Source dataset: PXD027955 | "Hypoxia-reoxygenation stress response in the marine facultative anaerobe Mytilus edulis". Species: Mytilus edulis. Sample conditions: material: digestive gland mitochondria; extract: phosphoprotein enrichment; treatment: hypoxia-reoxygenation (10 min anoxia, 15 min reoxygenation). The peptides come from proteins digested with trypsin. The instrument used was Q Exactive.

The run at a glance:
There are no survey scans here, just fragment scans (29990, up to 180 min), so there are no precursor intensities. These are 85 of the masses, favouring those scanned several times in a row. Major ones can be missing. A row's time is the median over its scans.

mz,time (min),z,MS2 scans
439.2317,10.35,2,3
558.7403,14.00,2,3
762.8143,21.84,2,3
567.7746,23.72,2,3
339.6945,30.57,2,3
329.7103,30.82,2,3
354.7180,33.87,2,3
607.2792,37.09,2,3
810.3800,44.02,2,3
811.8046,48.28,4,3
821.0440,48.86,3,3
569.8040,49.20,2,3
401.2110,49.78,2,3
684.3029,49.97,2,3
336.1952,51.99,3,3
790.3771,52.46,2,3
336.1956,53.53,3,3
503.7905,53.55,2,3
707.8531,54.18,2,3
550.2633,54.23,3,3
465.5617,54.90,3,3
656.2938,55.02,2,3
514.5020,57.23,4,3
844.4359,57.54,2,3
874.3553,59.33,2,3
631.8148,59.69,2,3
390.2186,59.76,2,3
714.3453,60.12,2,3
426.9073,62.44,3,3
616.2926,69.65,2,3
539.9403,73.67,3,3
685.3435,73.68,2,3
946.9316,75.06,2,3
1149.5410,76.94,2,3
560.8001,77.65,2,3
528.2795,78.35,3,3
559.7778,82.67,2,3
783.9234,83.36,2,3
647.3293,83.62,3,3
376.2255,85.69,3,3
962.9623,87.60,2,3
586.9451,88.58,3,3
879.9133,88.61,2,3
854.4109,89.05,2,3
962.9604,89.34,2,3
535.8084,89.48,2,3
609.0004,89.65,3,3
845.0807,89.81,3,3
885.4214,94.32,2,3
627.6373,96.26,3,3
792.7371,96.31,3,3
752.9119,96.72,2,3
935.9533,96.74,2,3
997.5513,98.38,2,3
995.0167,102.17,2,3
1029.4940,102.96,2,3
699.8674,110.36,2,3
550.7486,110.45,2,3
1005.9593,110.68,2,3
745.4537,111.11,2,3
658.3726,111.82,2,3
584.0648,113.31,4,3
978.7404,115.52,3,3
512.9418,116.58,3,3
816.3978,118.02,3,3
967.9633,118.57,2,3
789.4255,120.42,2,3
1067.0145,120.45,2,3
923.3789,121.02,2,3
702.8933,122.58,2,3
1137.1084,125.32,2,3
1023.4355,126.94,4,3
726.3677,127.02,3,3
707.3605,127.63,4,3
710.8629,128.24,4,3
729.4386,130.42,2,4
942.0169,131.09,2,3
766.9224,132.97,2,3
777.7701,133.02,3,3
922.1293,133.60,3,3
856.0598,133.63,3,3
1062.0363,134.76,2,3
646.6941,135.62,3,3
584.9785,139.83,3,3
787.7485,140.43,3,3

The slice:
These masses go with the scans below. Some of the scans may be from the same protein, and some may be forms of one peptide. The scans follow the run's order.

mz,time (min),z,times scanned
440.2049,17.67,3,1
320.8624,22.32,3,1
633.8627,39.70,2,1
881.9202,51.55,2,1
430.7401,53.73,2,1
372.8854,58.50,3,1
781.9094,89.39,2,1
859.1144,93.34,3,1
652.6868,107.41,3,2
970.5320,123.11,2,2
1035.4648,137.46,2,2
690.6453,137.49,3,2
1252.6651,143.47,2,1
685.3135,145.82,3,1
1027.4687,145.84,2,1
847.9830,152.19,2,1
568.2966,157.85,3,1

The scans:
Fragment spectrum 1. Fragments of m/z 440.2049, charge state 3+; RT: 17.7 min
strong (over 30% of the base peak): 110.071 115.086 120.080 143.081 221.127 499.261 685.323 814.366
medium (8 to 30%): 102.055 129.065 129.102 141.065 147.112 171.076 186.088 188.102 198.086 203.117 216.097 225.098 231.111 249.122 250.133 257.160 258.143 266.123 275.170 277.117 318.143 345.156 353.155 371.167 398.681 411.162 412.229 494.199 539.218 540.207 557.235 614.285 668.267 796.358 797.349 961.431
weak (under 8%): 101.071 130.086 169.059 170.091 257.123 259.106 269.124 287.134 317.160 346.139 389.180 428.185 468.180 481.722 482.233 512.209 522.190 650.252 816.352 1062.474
Best hit: AANTFEADSHQK [99%]
Fragment matches: 147.112 y(1), 275.170 y(2), 412.229 y(3), 499.261 y(4), 250.133 y(4)++, 614.285 y(5), 685.323 y(6), 814.366 y(7), 961.431 y(8), 1062.474 y(9), 143.081 b(2), 257.123 b(3), 129.102 y(1)-H2O, 130.086 y(1)-NH3, 257.160 y(2)-H2O, 258.143 y(2)-NH3, 482.233 y(4)-NH3, 796.358 y(7)-H2O, 398.681 y(7)-H2O++, 115.086 a(2), 186.088 internal AN, 188.102 internal NT-CO, 198.086 internal NT-H2O, 216.097 internal NT, 221.127 internal TF-CO, 225.098 internal SH, 231.111 internal TF-H2O, 249.122 internal TF, 259.106 internal FE-H2O, 266.123 internal HQ, 269.124 internal ANT-H2O, 277.117 internal FE, 287.134 internal ANT, 353.155 internal SHQ, 411.162 internal ADSH, 468.180 internal DSHQ, 101.071 imm Q, 102.055 imm E, 110.071 imm H, 120.080 imm F

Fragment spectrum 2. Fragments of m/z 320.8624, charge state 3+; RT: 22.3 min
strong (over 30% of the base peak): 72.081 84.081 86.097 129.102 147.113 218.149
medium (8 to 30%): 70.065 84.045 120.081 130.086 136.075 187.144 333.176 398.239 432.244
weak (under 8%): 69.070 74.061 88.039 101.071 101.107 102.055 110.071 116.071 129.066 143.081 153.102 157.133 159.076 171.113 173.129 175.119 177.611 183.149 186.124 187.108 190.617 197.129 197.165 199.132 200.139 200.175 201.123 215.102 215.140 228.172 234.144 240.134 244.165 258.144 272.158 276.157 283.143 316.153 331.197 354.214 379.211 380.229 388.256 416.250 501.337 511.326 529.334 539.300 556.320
Best hit: KVTSLVDAK [99%]
Fragment matches: 147.113 y(1), 74.061 y(1)++, 218.149 y(2), 333.176 y(3), 432.244 y(4), 228.172 b(2), 416.250 b(4), 529.334 b(5), 129.102 y(1)-H2O, 130.086 y(1)-NH3, 200.139 y(2)-H2O, 201.123 y(2)-NH3, 316.153 y(3)-NH3, 398.239 b(4)-H2O, 511.326 b(5)-H2O, 101.107 a(1), 200.175 a(2), 388.256 a(4), 501.337 a(5), 187.108 internal VD-CO, 215.102 internal VD, 72.081 imm V, 84.081 imm K-NH3, 86.097 imm L/I, 88.039 imm D

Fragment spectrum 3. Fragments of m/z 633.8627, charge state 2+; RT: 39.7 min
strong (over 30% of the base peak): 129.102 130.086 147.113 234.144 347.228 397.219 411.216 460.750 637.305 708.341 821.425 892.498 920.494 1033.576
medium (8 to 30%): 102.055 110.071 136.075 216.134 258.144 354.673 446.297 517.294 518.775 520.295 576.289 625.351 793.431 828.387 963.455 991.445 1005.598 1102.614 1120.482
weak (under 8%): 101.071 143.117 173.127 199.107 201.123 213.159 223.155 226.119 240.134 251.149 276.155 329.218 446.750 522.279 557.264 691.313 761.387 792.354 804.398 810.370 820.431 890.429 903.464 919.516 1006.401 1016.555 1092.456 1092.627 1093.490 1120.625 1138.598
Best hit: HLRDDAIVLSK [99%]
Fragment matches: 147.113 y(1), 234.144 y(2), 347.228 y(3), 446.297 y(4), 251.149 b(2), 522.279 b(4), 637.305 b(5), 708.341 b(6), 354.673 b(6)++, 821.425 b(7), 411.216 b(7)++, 920.494 b(8), 460.750 b(8)++, 1033.576 b(9), 517.294 b(9)++, 129.102 y(1)-H2O, 130.086 y(1)-NH3, 216.134 y(2)-H2O, 329.218 y(3)-H2O, 691.313 b(6)-NH3, 804.398 b(7)-NH3, 903.464 b(8)-NH3, 223.155 a(2), 793.431 a(7), 892.498 a(8), 625.351 prec-NH3++, 173.127 internal LS-CO, 201.123 internal LS, 213.159 internal IV, 110.071 imm H

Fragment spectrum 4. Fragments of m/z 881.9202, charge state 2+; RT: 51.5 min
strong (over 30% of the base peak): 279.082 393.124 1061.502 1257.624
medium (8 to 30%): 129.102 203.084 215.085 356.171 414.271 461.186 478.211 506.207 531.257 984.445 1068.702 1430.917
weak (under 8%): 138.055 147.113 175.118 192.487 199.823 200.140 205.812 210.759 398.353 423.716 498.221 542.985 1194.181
Best hit: M[+15.9949]MNIPVPNSQEAC[+57.0215]KK [50%]; MM[+15.9949]NIPVPNSQEAC[+57.0215]KK [40%]
Fragment matches (top candidate): 147.113 y(1), 1061.502 y(9), 531.257 y(9)++, 1257.624 y(11), 279.082 b(2), 393.124 b(3), 506.207 b(4), 129.102 y(1)-H2O, 215.085 b(2)-CH4SO, 478.211 a(4)

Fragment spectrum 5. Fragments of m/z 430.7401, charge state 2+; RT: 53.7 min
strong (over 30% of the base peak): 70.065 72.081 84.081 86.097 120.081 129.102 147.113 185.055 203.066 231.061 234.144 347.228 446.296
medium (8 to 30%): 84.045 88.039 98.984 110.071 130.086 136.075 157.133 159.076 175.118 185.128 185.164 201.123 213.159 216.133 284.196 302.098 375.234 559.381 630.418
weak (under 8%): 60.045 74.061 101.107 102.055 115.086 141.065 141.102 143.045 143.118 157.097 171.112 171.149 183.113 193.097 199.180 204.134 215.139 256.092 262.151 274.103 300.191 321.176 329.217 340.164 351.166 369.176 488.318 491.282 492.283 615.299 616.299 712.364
Against scan 3, this peptide measures about 406.25 Da lighter. Recurring here: scan 3's y(1), y(2), y(3) and y(4). Moved by the same mass: scan 3's b(5) to 231.061 (b(2) here), b(6) to 302.098 (b(3) here).
Best hit: DDAIVLSK [99%]
Fragment matches: 147.113 y(1), 234.144 y(2), 347.228 y(3), 446.296 y(4), 559.381 y(5), 630.418 y(6), 231.061 b(2), 302.098 b(3), 129.102 y(1)-H2O, 130.086 y(1)-NH3, 216.133 y(2)-H2O, 329.217 y(3)-H2O, 215.139 y(4)-NH3++, 88.039 a(1), 203.066 a(2), 274.103 a(3), 157.133 internal AI-CO, 183.113 internal LS-H2O, 185.128 internal AI, 185.164 internal IV-CO, 201.123 internal LS, 213.159 internal IV, 284.196 internal AIV, 300.191 internal VLS, 60.045 imm S, 72.081 imm V, 84.081 imm K-NH3, 86.097 imm L/I, 101.107 imm K

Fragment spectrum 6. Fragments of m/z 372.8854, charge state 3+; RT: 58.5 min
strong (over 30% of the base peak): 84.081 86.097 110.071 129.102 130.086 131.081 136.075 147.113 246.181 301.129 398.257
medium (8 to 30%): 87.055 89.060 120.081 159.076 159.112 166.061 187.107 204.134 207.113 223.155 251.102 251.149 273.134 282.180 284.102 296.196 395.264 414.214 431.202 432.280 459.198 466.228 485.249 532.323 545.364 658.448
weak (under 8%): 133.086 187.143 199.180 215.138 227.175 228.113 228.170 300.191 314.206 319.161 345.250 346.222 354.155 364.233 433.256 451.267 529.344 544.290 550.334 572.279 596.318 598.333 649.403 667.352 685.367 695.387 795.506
Best hit: SAYHLLSVVK [99%]
Fragment matches: 147.113 y(1), 246.181 y(2), 345.250 y(3), 432.280 y(4), 545.364 y(5), 658.448 y(6), 795.506 y(7), 398.257 y(7)++, 159.076 b(2), 459.198 b(4), 572.279 b(5), 685.367 b(6), 129.102 y(1)-H2O, 130.086 y(1)-NH3, 228.170 y(2)-H2O, 667.352 b(6)-H2O, 131.081 a(2), 431.202 a(4), 544.290 a(5), 159.112 internal SV-CO, 187.107 internal SV, 199.180 internal LL-CO, 223.155 internal HL-CO, 227.175 internal LL, 251.149 internal HL, 273.134 internal YH-CO, 282.180 internal LSV-H2O, 296.196 internal LLS-H2O, 300.191 internal LSV, 301.129 internal YH, 314.206 internal LLS, 364.233 internal HLL, 414.214 internal YHL, 451.267 internal HLLS, 485.249 internal AYHL, 84.081 imm K-NH3, 86.097 imm L/I, 110.071 imm H, 136.075 imm Y

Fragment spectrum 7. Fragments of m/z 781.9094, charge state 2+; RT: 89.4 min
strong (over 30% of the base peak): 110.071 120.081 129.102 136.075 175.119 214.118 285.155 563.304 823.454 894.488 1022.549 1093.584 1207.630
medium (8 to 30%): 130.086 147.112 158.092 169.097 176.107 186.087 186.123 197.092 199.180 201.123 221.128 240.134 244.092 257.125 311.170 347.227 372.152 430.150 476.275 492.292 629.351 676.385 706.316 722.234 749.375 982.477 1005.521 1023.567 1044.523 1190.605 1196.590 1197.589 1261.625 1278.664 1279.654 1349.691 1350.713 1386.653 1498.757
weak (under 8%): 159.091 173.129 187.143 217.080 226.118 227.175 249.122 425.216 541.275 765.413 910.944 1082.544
Best hit: VNAANAQAFLSESIK [99%]
Fragment matches: 147.112 y(1), 347.227 y(3), 476.275 y(4), 563.304 y(5), 676.385 y(6), 823.454 y(7), 894.488 y(8), 1022.549 y(9), 1093.584 y(10), 1207.630 y(11), 1278.664 y(12), 1349.691 y(13), 214.118 b(2), 285.155 b(3), 541.275 b(6), 129.102 y(1)-H2O, 130.086 y(1)-NH3, 1005.521 y(9)-NH3, 1190.605 y(11)-NH3, 197.092 b(2)-NH3, 186.123 a(2), 158.092 internal NA-CO, 173.129 internal LS-CO, 186.087 internal NA, 201.123 internal LS, 217.080 internal SE, 257.125 internal NAA, 120.081 imm F

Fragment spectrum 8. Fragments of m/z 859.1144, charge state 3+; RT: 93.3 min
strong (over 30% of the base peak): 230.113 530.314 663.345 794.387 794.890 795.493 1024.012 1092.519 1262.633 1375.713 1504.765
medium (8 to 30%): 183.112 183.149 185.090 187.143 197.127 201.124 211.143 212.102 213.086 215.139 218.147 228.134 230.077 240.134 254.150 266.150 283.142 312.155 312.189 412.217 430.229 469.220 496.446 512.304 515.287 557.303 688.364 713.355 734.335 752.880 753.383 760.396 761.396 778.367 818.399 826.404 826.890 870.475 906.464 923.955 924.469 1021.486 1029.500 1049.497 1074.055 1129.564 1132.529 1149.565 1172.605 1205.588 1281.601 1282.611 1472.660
Best hit: VTTQVSIENVEIGIADKDQTTASR [99%]
Fragment matches: 663.345 y(6), 778.367 y(7), 906.464 y(8), 1021.486 y(9), 1092.519 y(10), 1262.633 y(12), 1375.713 y(13), 688.364 y(13)++, 1504.765 y(14), 752.880 y(14)++, 923.955 y(17)++, 1024.012 y(19)++, 201.124 b(2), 430.229 b(4), 183.112 b(2)-H2O, 412.217 b(4)-H2O, 753.383 y(14)++ isotope

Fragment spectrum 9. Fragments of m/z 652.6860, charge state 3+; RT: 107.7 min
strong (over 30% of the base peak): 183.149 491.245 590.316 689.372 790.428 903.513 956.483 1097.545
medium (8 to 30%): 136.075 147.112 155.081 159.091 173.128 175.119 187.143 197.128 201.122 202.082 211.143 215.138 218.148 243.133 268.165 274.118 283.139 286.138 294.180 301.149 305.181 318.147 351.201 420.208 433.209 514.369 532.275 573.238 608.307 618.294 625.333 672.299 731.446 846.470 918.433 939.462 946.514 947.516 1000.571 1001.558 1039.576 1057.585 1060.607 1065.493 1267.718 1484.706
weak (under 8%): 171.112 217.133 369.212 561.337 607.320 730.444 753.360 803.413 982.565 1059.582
Best hit: VSNLM[+15.9949]GAPLGPLTVVADSAK [99%]
Fragment matches: 147.112 y(1), 218.148 y(2), 305.181 y(3), 420.208 y(4), 491.245 y(5), 590.316 y(6), 790.428 y(8), 903.513 y(9), 1000.571 y(10), 1057.585 y(11), 1267.718 y(13), 301.149 b(3), 618.294 b(6), 956.483 b(10), 201.122 y(2)-NH3, 1039.576 y(11)-H2O, 283.139 b(3)-H2O, 672.299 b(7)-NH3, 939.462 b(10)-NH3, 155.081 internal GP, 171.112 internal LG, 183.149 internal PL-CO, 187.143 internal LT-CO, 197.128 internal LT-H2O, 202.082 internal SN, 211.143 internal PL, 215.138 internal LT, 268.165 internal PLG, 286.138 internal VAD, 318.147 internal LM[+15.9949]G, 369.212 internal GPLT

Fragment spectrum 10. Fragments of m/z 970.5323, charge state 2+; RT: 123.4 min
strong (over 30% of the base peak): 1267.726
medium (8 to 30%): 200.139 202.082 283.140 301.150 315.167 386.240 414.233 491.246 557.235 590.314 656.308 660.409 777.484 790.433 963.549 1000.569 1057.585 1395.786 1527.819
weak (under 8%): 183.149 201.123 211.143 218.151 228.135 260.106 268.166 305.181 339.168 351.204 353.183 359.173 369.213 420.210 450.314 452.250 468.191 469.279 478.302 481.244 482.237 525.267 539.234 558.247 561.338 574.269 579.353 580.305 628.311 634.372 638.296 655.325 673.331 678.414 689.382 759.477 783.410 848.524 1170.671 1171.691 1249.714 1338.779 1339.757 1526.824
Compared with scan 9, the neutral mass is about 15.99 Da lighter. The peaks in common include that scan's y(3), y(4), y(5), y(6), y(8), y(10), y(11) and y(13).
Best hit: VSNLMGAPLGPLTVVADSAK [99%]
Fragment matches: 218.151 y(2), 305.181 y(3), 420.210 y(4), 491.246 y(5), 590.314 y(6), 689.382 y(7), 790.433 y(8), 1000.569 y(10), 1057.585 y(11), 1170.671 y(12), 1267.726 y(13), 634.372 y(13)++, 1338.779 y(14), 1395.786 y(15), 1526.824 y(16), 301.150 b(3), 414.233 b(4), 673.331 b(7), 200.139 y(2)-H2O, 201.123 y(2)-NH3, 1249.714 y(13)-H2O, 283.140 b(3)-H2O, 655.325 b(7)-H2O, 656.308 b(7)-NH3, 386.240 a(4), 183.149 internal PL-CO, 202.082 internal SN, 211.143 internal PL, 228.135 internal NL, 260.106 internal MGA, 268.166 internal PLG, 315.167 internal SNL, 359.173 internal NLM, 369.213 internal GPLT, 478.302 internal PLGPL, 579.353 internal PLGPLT, 1527.819 y(16) isotope

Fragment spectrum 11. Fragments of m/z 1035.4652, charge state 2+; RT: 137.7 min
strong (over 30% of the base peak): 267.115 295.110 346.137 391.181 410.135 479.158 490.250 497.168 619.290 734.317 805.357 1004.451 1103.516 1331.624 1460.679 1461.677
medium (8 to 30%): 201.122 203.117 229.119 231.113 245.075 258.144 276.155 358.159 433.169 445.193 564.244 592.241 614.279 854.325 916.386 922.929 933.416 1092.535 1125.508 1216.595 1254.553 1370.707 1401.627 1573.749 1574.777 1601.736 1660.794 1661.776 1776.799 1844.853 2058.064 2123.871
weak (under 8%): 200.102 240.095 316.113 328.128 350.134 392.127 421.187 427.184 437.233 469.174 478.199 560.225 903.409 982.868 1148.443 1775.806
Best hit: M[+15.9949]FDSIEDIVAQADEVDEK [99%]
Fragment matches: 276.155 y(2), 391.181 y(3), 490.250 y(4), 619.290 y(5), 734.317 y(6), 805.357 y(7), 933.416 y(8), 1004.451 y(9), 1103.516 y(10), 1216.595 y(11), 1331.624 y(12), 1460.679 y(13), 1573.749 y(14), 1660.794 y(15), 1775.806 y(16), 295.110 b(2), 410.135 b(3), 497.168 b(4), 854.325 b(7), 258.144 y(2)-H2O, 916.386 y(8)-NH3, 231.113 b(2)-CH4SO, 346.137 b(3)-CH4SO, 392.127 b(3)-H2O, 433.169 b(4)-CH4SO, 479.158 b(4)-H2O, 592.241 b(5)-H2O, 903.409 b(8)-CH4SO, 267.115 a(2), 469.174 a(4), 200.102 internal AQ, 201.122 internal SI, 229.119 internal DI, 245.075 internal ED, 316.113 internal ADE, 350.134 internal FDS, 358.159 internal IED, 445.193 internal DSIE, 1461.677 y(13) isotope, 1776.799 y(16) isotope

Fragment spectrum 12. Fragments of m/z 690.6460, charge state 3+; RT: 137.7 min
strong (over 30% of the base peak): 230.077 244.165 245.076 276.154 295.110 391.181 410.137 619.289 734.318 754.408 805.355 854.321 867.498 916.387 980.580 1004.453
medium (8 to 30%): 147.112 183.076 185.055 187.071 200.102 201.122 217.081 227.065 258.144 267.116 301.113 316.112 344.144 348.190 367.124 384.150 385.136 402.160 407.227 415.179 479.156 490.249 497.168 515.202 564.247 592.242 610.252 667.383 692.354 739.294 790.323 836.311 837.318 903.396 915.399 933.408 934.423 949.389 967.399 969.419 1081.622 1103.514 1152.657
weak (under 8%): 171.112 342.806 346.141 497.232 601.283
The same neutral mass as scan 11, in a different charge state and at about the same time. The peaks in common include scan 11's y(3), y(4), y(5), y(6), y(7), y(8), y(9) and y(10).
Best hit: M[+15.9949]FDSIEDIVAQADEVDEK [99%]
Fragment matches: 147.112 y(1), 276.154 y(2), 391.181 y(3), 490.249 y(4), 619.289 y(5), 734.318 y(6), 805.355 y(7), 933.408 y(8), 1004.453 y(9), 1103.514 y(10), 295.110 b(2), 410.137 b(3), 497.168 b(4), 610.252 b(5), 739.294 b(6), 854.321 b(7), 967.399 b(8), 258.144 y(2)-H2O, 601.283 y(5)-H2O, 915.399 y(8)-H2O, 916.387 y(8)-NH3, 346.141 b(3)-CH4SO, 479.156 b(4)-H2O, 592.242 b(5)-H2O, 790.323 b(7)-CH4SO, 836.311 b(7)-H2O, 949.389 b(8)-H2O, 267.116 a(2), 171.112 internal VA, 187.071 internal AD, 200.102 internal AQ, 201.122 internal SI, 217.081 internal ED-CO, 227.065 internal ED-H2O, 245.076 internal ED, 316.112 internal ADE, 344.144 internal DEV, 415.179 internal ADEV, 837.318 b(7)-H2O isotope

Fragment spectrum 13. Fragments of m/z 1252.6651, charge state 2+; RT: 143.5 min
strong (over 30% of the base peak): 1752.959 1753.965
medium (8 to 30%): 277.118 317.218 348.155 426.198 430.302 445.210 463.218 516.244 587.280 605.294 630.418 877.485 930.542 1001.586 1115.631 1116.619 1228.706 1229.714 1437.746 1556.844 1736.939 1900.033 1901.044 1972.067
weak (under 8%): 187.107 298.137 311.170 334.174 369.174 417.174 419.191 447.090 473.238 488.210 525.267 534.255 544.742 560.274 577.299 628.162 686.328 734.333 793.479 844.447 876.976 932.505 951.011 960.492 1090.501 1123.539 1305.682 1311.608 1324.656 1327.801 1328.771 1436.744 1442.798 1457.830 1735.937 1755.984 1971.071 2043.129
Best hit: SVFEAAFPVNDVINAHYSILGLK [99%]
Fragment matches: 317.218 y(3), 430.302 y(4), 630.418 y(6), 793.479 y(7), 930.542 y(8), 1001.586 y(9), 1115.631 y(10), 1228.706 y(11), 1442.798 y(13), 1556.844 y(14), 1752.959 y(16), 876.976 y(16)++, 1900.033 y(17), 1971.071 y(18), 187.107 b(2), 334.174 b(3), 463.218 b(4), 534.255 b(5), 605.294 b(6), 1735.937 y(16)-NH3, 445.210 b(4)-H2O, 516.244 b(5)-H2O, 587.280 b(6)-H2O, 577.299 a(6), 277.118 internal FE, 311.170 internal PVN, 348.155 internal FEA, 419.191 internal FEAA, 426.198 internal PVND, 525.267 internal PVNDV, 1229.714 y(11) isotope, 1736.939 y(16)-NH3 isotope, 1753.965 y(16) isotope, 1901.044 y(17) isotope, 1972.067 y(18) isotope

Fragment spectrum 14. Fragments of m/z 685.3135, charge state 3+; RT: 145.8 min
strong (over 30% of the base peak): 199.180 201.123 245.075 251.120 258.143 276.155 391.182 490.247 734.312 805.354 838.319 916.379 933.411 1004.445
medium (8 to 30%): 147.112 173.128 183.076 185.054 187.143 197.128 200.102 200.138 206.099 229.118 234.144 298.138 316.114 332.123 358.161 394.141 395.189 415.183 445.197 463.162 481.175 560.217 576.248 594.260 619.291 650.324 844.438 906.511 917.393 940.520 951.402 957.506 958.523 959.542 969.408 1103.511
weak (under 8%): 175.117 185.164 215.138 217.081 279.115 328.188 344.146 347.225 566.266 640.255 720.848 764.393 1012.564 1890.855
Compared with scan 11, the neutral mass is about 16.00 Da lighter. Recurring here: scan 11's y(3), y(4), y(5), y(6), y(7), y(8), y(9) and y(10). Moved by the same mass: scan 11's b(2) to 279.115, b(3) to 394.141, b(4) to 481.175, b(7) to 838.319.
Best hit: MFDSIEDIVAQADEVDEK [99%]
Fragment matches: 147.112 y(1), 276.155 y(2), 391.182 y(3), 490.247 y(4), 619.291 y(5), 734.312 y(6), 805.354 y(7), 933.411 y(8), 1004.445 y(9), 1103.511 y(10), 279.115 b(2), 394.141 b(3), 481.175 b(4), 594.260 b(5), 838.319 b(7), 951.402 b(8), 258.143 y(2)-H2O, 916.379 y(8)-NH3, 463.162 b(4)-H2O, 576.248 b(5)-H2O, 251.120 a(2), 173.128 internal SI-CO, 200.102 internal AQ, 201.123 internal SI, 217.081 internal ED-CO, 229.118 internal DI, 245.075 internal ED, 316.114 internal ADE, 328.188 internal DIV, 344.146 internal DEV, 358.161 internal IED, 415.183 internal ADEV

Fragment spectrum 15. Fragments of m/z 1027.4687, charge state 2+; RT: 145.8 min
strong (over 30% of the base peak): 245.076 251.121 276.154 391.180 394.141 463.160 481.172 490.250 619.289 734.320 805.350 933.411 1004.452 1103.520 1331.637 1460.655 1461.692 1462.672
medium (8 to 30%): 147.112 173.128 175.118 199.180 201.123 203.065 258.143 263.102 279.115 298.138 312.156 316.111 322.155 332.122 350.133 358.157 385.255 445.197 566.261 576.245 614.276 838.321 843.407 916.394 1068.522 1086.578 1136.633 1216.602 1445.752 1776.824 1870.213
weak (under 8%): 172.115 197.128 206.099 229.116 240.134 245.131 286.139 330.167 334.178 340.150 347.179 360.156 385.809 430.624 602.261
The same neutral mass as scan 14, at another charge and at about the same time. Recurring here: that scan's y(3), y(4), y(5), y(6), y(7), y(8), y(9) and y(10).
Best hit: MFDSIEDIVAQADEVDEK [99%]
Fragment matches: 147.112 y(1), 276.154 y(2), 391.180 y(3), 490.250 y(4), 619.289 y(5), 734.320 y(6), 805.350 y(7), 933.411 y(8), 1004.452 y(9), 1103.520 y(10), 1216.602 y(11), 1331.637 y(12), 1460.655 y(13), 279.115 b(2), 394.141 b(3), 481.172 b(4), 838.321 b(7), 258.143 y(2)-H2O, 602.261 y(5)-NH3, 916.394 y(8)-NH3, 463.160 b(4)-H2O, 576.245 b(5)-H2O, 251.121 a(2), 173.128 internal SI-CO, 201.123 internal SI, 203.065 internal DS, 229.116 internal DI, 245.076 internal ED, 263.102 internal FD, 312.156 internal SIE-H2O, 316.111 internal ADE, 330.167 internal SIE, 332.122 internal FDS-H2O, 340.150 internal IED-H2O, 350.133 internal FDS, 358.157 internal IED

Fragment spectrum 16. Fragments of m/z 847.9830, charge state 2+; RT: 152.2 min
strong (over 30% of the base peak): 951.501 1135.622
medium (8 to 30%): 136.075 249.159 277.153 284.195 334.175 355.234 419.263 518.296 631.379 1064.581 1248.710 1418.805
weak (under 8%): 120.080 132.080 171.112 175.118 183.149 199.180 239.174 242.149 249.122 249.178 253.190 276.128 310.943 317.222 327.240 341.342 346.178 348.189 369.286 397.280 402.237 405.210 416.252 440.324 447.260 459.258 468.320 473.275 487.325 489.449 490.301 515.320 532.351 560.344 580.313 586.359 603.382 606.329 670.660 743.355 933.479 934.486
Best hit: YLGLLAIPTFLFGNR [99%]
Fragment matches: 175.118 y(1), 346.178 y(3), 606.329 y(5), 951.501 y(8), 1064.581 y(9), 1135.622 y(10), 1248.710 y(11), 1418.805 y(13), 277.153 b(2), 334.175 b(3), 447.260 b(4), 560.344 b(5), 631.379 b(6), 933.479 y(8)-H2O, 934.486 y(8)-NH3, 249.159 a(2), 419.263 a(4), 532.351 a(5), 603.382 a(6), 171.112 internal LG, 249.122 internal TF, 284.195 internal LGL, 355.234 internal GLLA, 397.280 internal LGLL, 459.258 internal IPTF, 120.080 imm F, 136.075 imm Y

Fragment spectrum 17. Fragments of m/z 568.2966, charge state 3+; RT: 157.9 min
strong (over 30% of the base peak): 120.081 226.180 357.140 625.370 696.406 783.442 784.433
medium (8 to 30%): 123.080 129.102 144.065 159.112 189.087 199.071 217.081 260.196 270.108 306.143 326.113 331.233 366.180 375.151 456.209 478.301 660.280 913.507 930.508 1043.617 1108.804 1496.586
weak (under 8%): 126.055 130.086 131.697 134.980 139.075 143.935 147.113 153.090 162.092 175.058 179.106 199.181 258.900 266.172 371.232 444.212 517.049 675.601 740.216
Best hit: DTASVADIFSAFFALK [99%]
Fragment matches: 147.113 y(1), 260.196 y(2), 331.233 y(3), 478.301 y(4), 625.370 y(5), 696.406 y(6), 783.442 y(7), 930.508 y(8), 217.081 b(2), 375.151 b(4), 660.280 b(7), 129.102 y(1)-H2O, 130.086 y(1)-NH3, 199.071 b(2)-H2O, 270.108 b(3)-H2O, 357.140 b(4)-H2O, 456.209 b(5)-H2O, 189.087 a(2), 306.143 internal FSA, 366.180 internal AFF, 120.081 imm F

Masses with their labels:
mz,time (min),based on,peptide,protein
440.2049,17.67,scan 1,AANTFEADSHQK,Dolichyl-diphosphooligosaccharide--protein glycosyltransferase subunit 2 (A0A8S3UP20)
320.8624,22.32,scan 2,KVTSLVDAK,Dolichyl-diphosphooligosaccharide--protein glycosyltransferase subunit 2 (A0A8S3UP20)
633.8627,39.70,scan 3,HLRDDAIVLSK,Dolichyl-diphosphooligosaccharide--protein glycosyltransferase subunit 2 (A0A8S3UP20)
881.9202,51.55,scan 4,M[+15.9949]MNIPVPNSQEAC[+57.0215]KK (site uncertain),Dolichyl-diphosphooligosaccharide--protein glycosyltransferase subunit 2 (A0A8S3UP20)
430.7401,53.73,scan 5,DDAIVLSK,Dolichyl-diphosphooligosaccharide--protein glycosyltransferase subunit 2 (A0A8S3UP20)
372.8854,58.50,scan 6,SAYHLLSVVK,Dolichyl-diphosphooligosaccharide--protein glycosyltransferase subunit 2 (A0A8S3UP20)
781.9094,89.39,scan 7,VNAANAQAFLSESIK,Dolichyl-diphosphooligosaccharide--protein glycosyltransferase subunit 2 (A0A8S3UP20)
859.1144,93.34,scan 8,VTTQVSIENVEIGIADKDQTTASR,Dolichyl-diphosphooligosaccharide--protein glycosyltransferase subunit 2 (A0A8S3UP20)
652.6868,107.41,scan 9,VSNLM[+15.9949]GAPLGPLTVVADSAK,Dolichyl-diphosphooligosaccharide--protein glycosyltransferase subunit 2 (A0A8S3UP20)
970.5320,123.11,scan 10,VSNLMGAPLGPLTVVADSAK,Dolichyl-diphosphooligosaccharide--protein glycosyltransferase subunit 2 (A0A8S3UP20)
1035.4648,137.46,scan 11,M[+15.9949]FDSIEDIVAQADEVDEK,Dolichyl-diphosphooligosaccharide--protein glycosyltransferase subunit 2 (A0A8S3UP20)
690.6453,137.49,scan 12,M[+15.9949]FDSIEDIVAQADEVDEK,Dolichyl-diphosphooligosaccharide--protein glycosyltransferase subunit 2 (A0A8S3UP20)
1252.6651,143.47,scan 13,SVFEAAFPVNDVINAHYSILGLK,Dolichyl-diphosphooligosaccharide--protein glycosyltransferase subunit 2 (A0A8S3UP20)
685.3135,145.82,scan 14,MFDSIEDIVAQADEVDEK,Dolichyl-diphosphooligosaccharide--protein glycosyltransferase subunit 2 (A0A8S3UP20)
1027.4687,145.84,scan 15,MFDSIEDIVAQADEVDEK,Dolichyl-diphosphooligosaccharide--protein glycosyltransferase subunit 2 (A0A8S3UP20)
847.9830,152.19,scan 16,YLGLLAIPTFLFGNR,Dolichyl-diphosphooligosaccharide--protein glycosyltransferase subunit 2 (A0A8S3UP20)
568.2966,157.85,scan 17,DTASVADIFSAFFALK,Dolichyl-diphosphooligosaccharide--protein glycosyltransferase subunit 2 (A0A8S3UP20)

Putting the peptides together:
- Scans 1, 2, 3, 4, 5, 6, 7, 8, 9, 10, 11, 12, 13, 14, 15, 16 and 17: 13 peptides of Dolichyl-diphosphooligosaccharide--protein glycosyltransferase subunit 2 (MEDL_56107, A0A8S3UP20). These scans cover residues 36-81, 101-131, 176-193, 247-256, 288-318, 370-393, 403-414 and 584-598 of its 612 residues.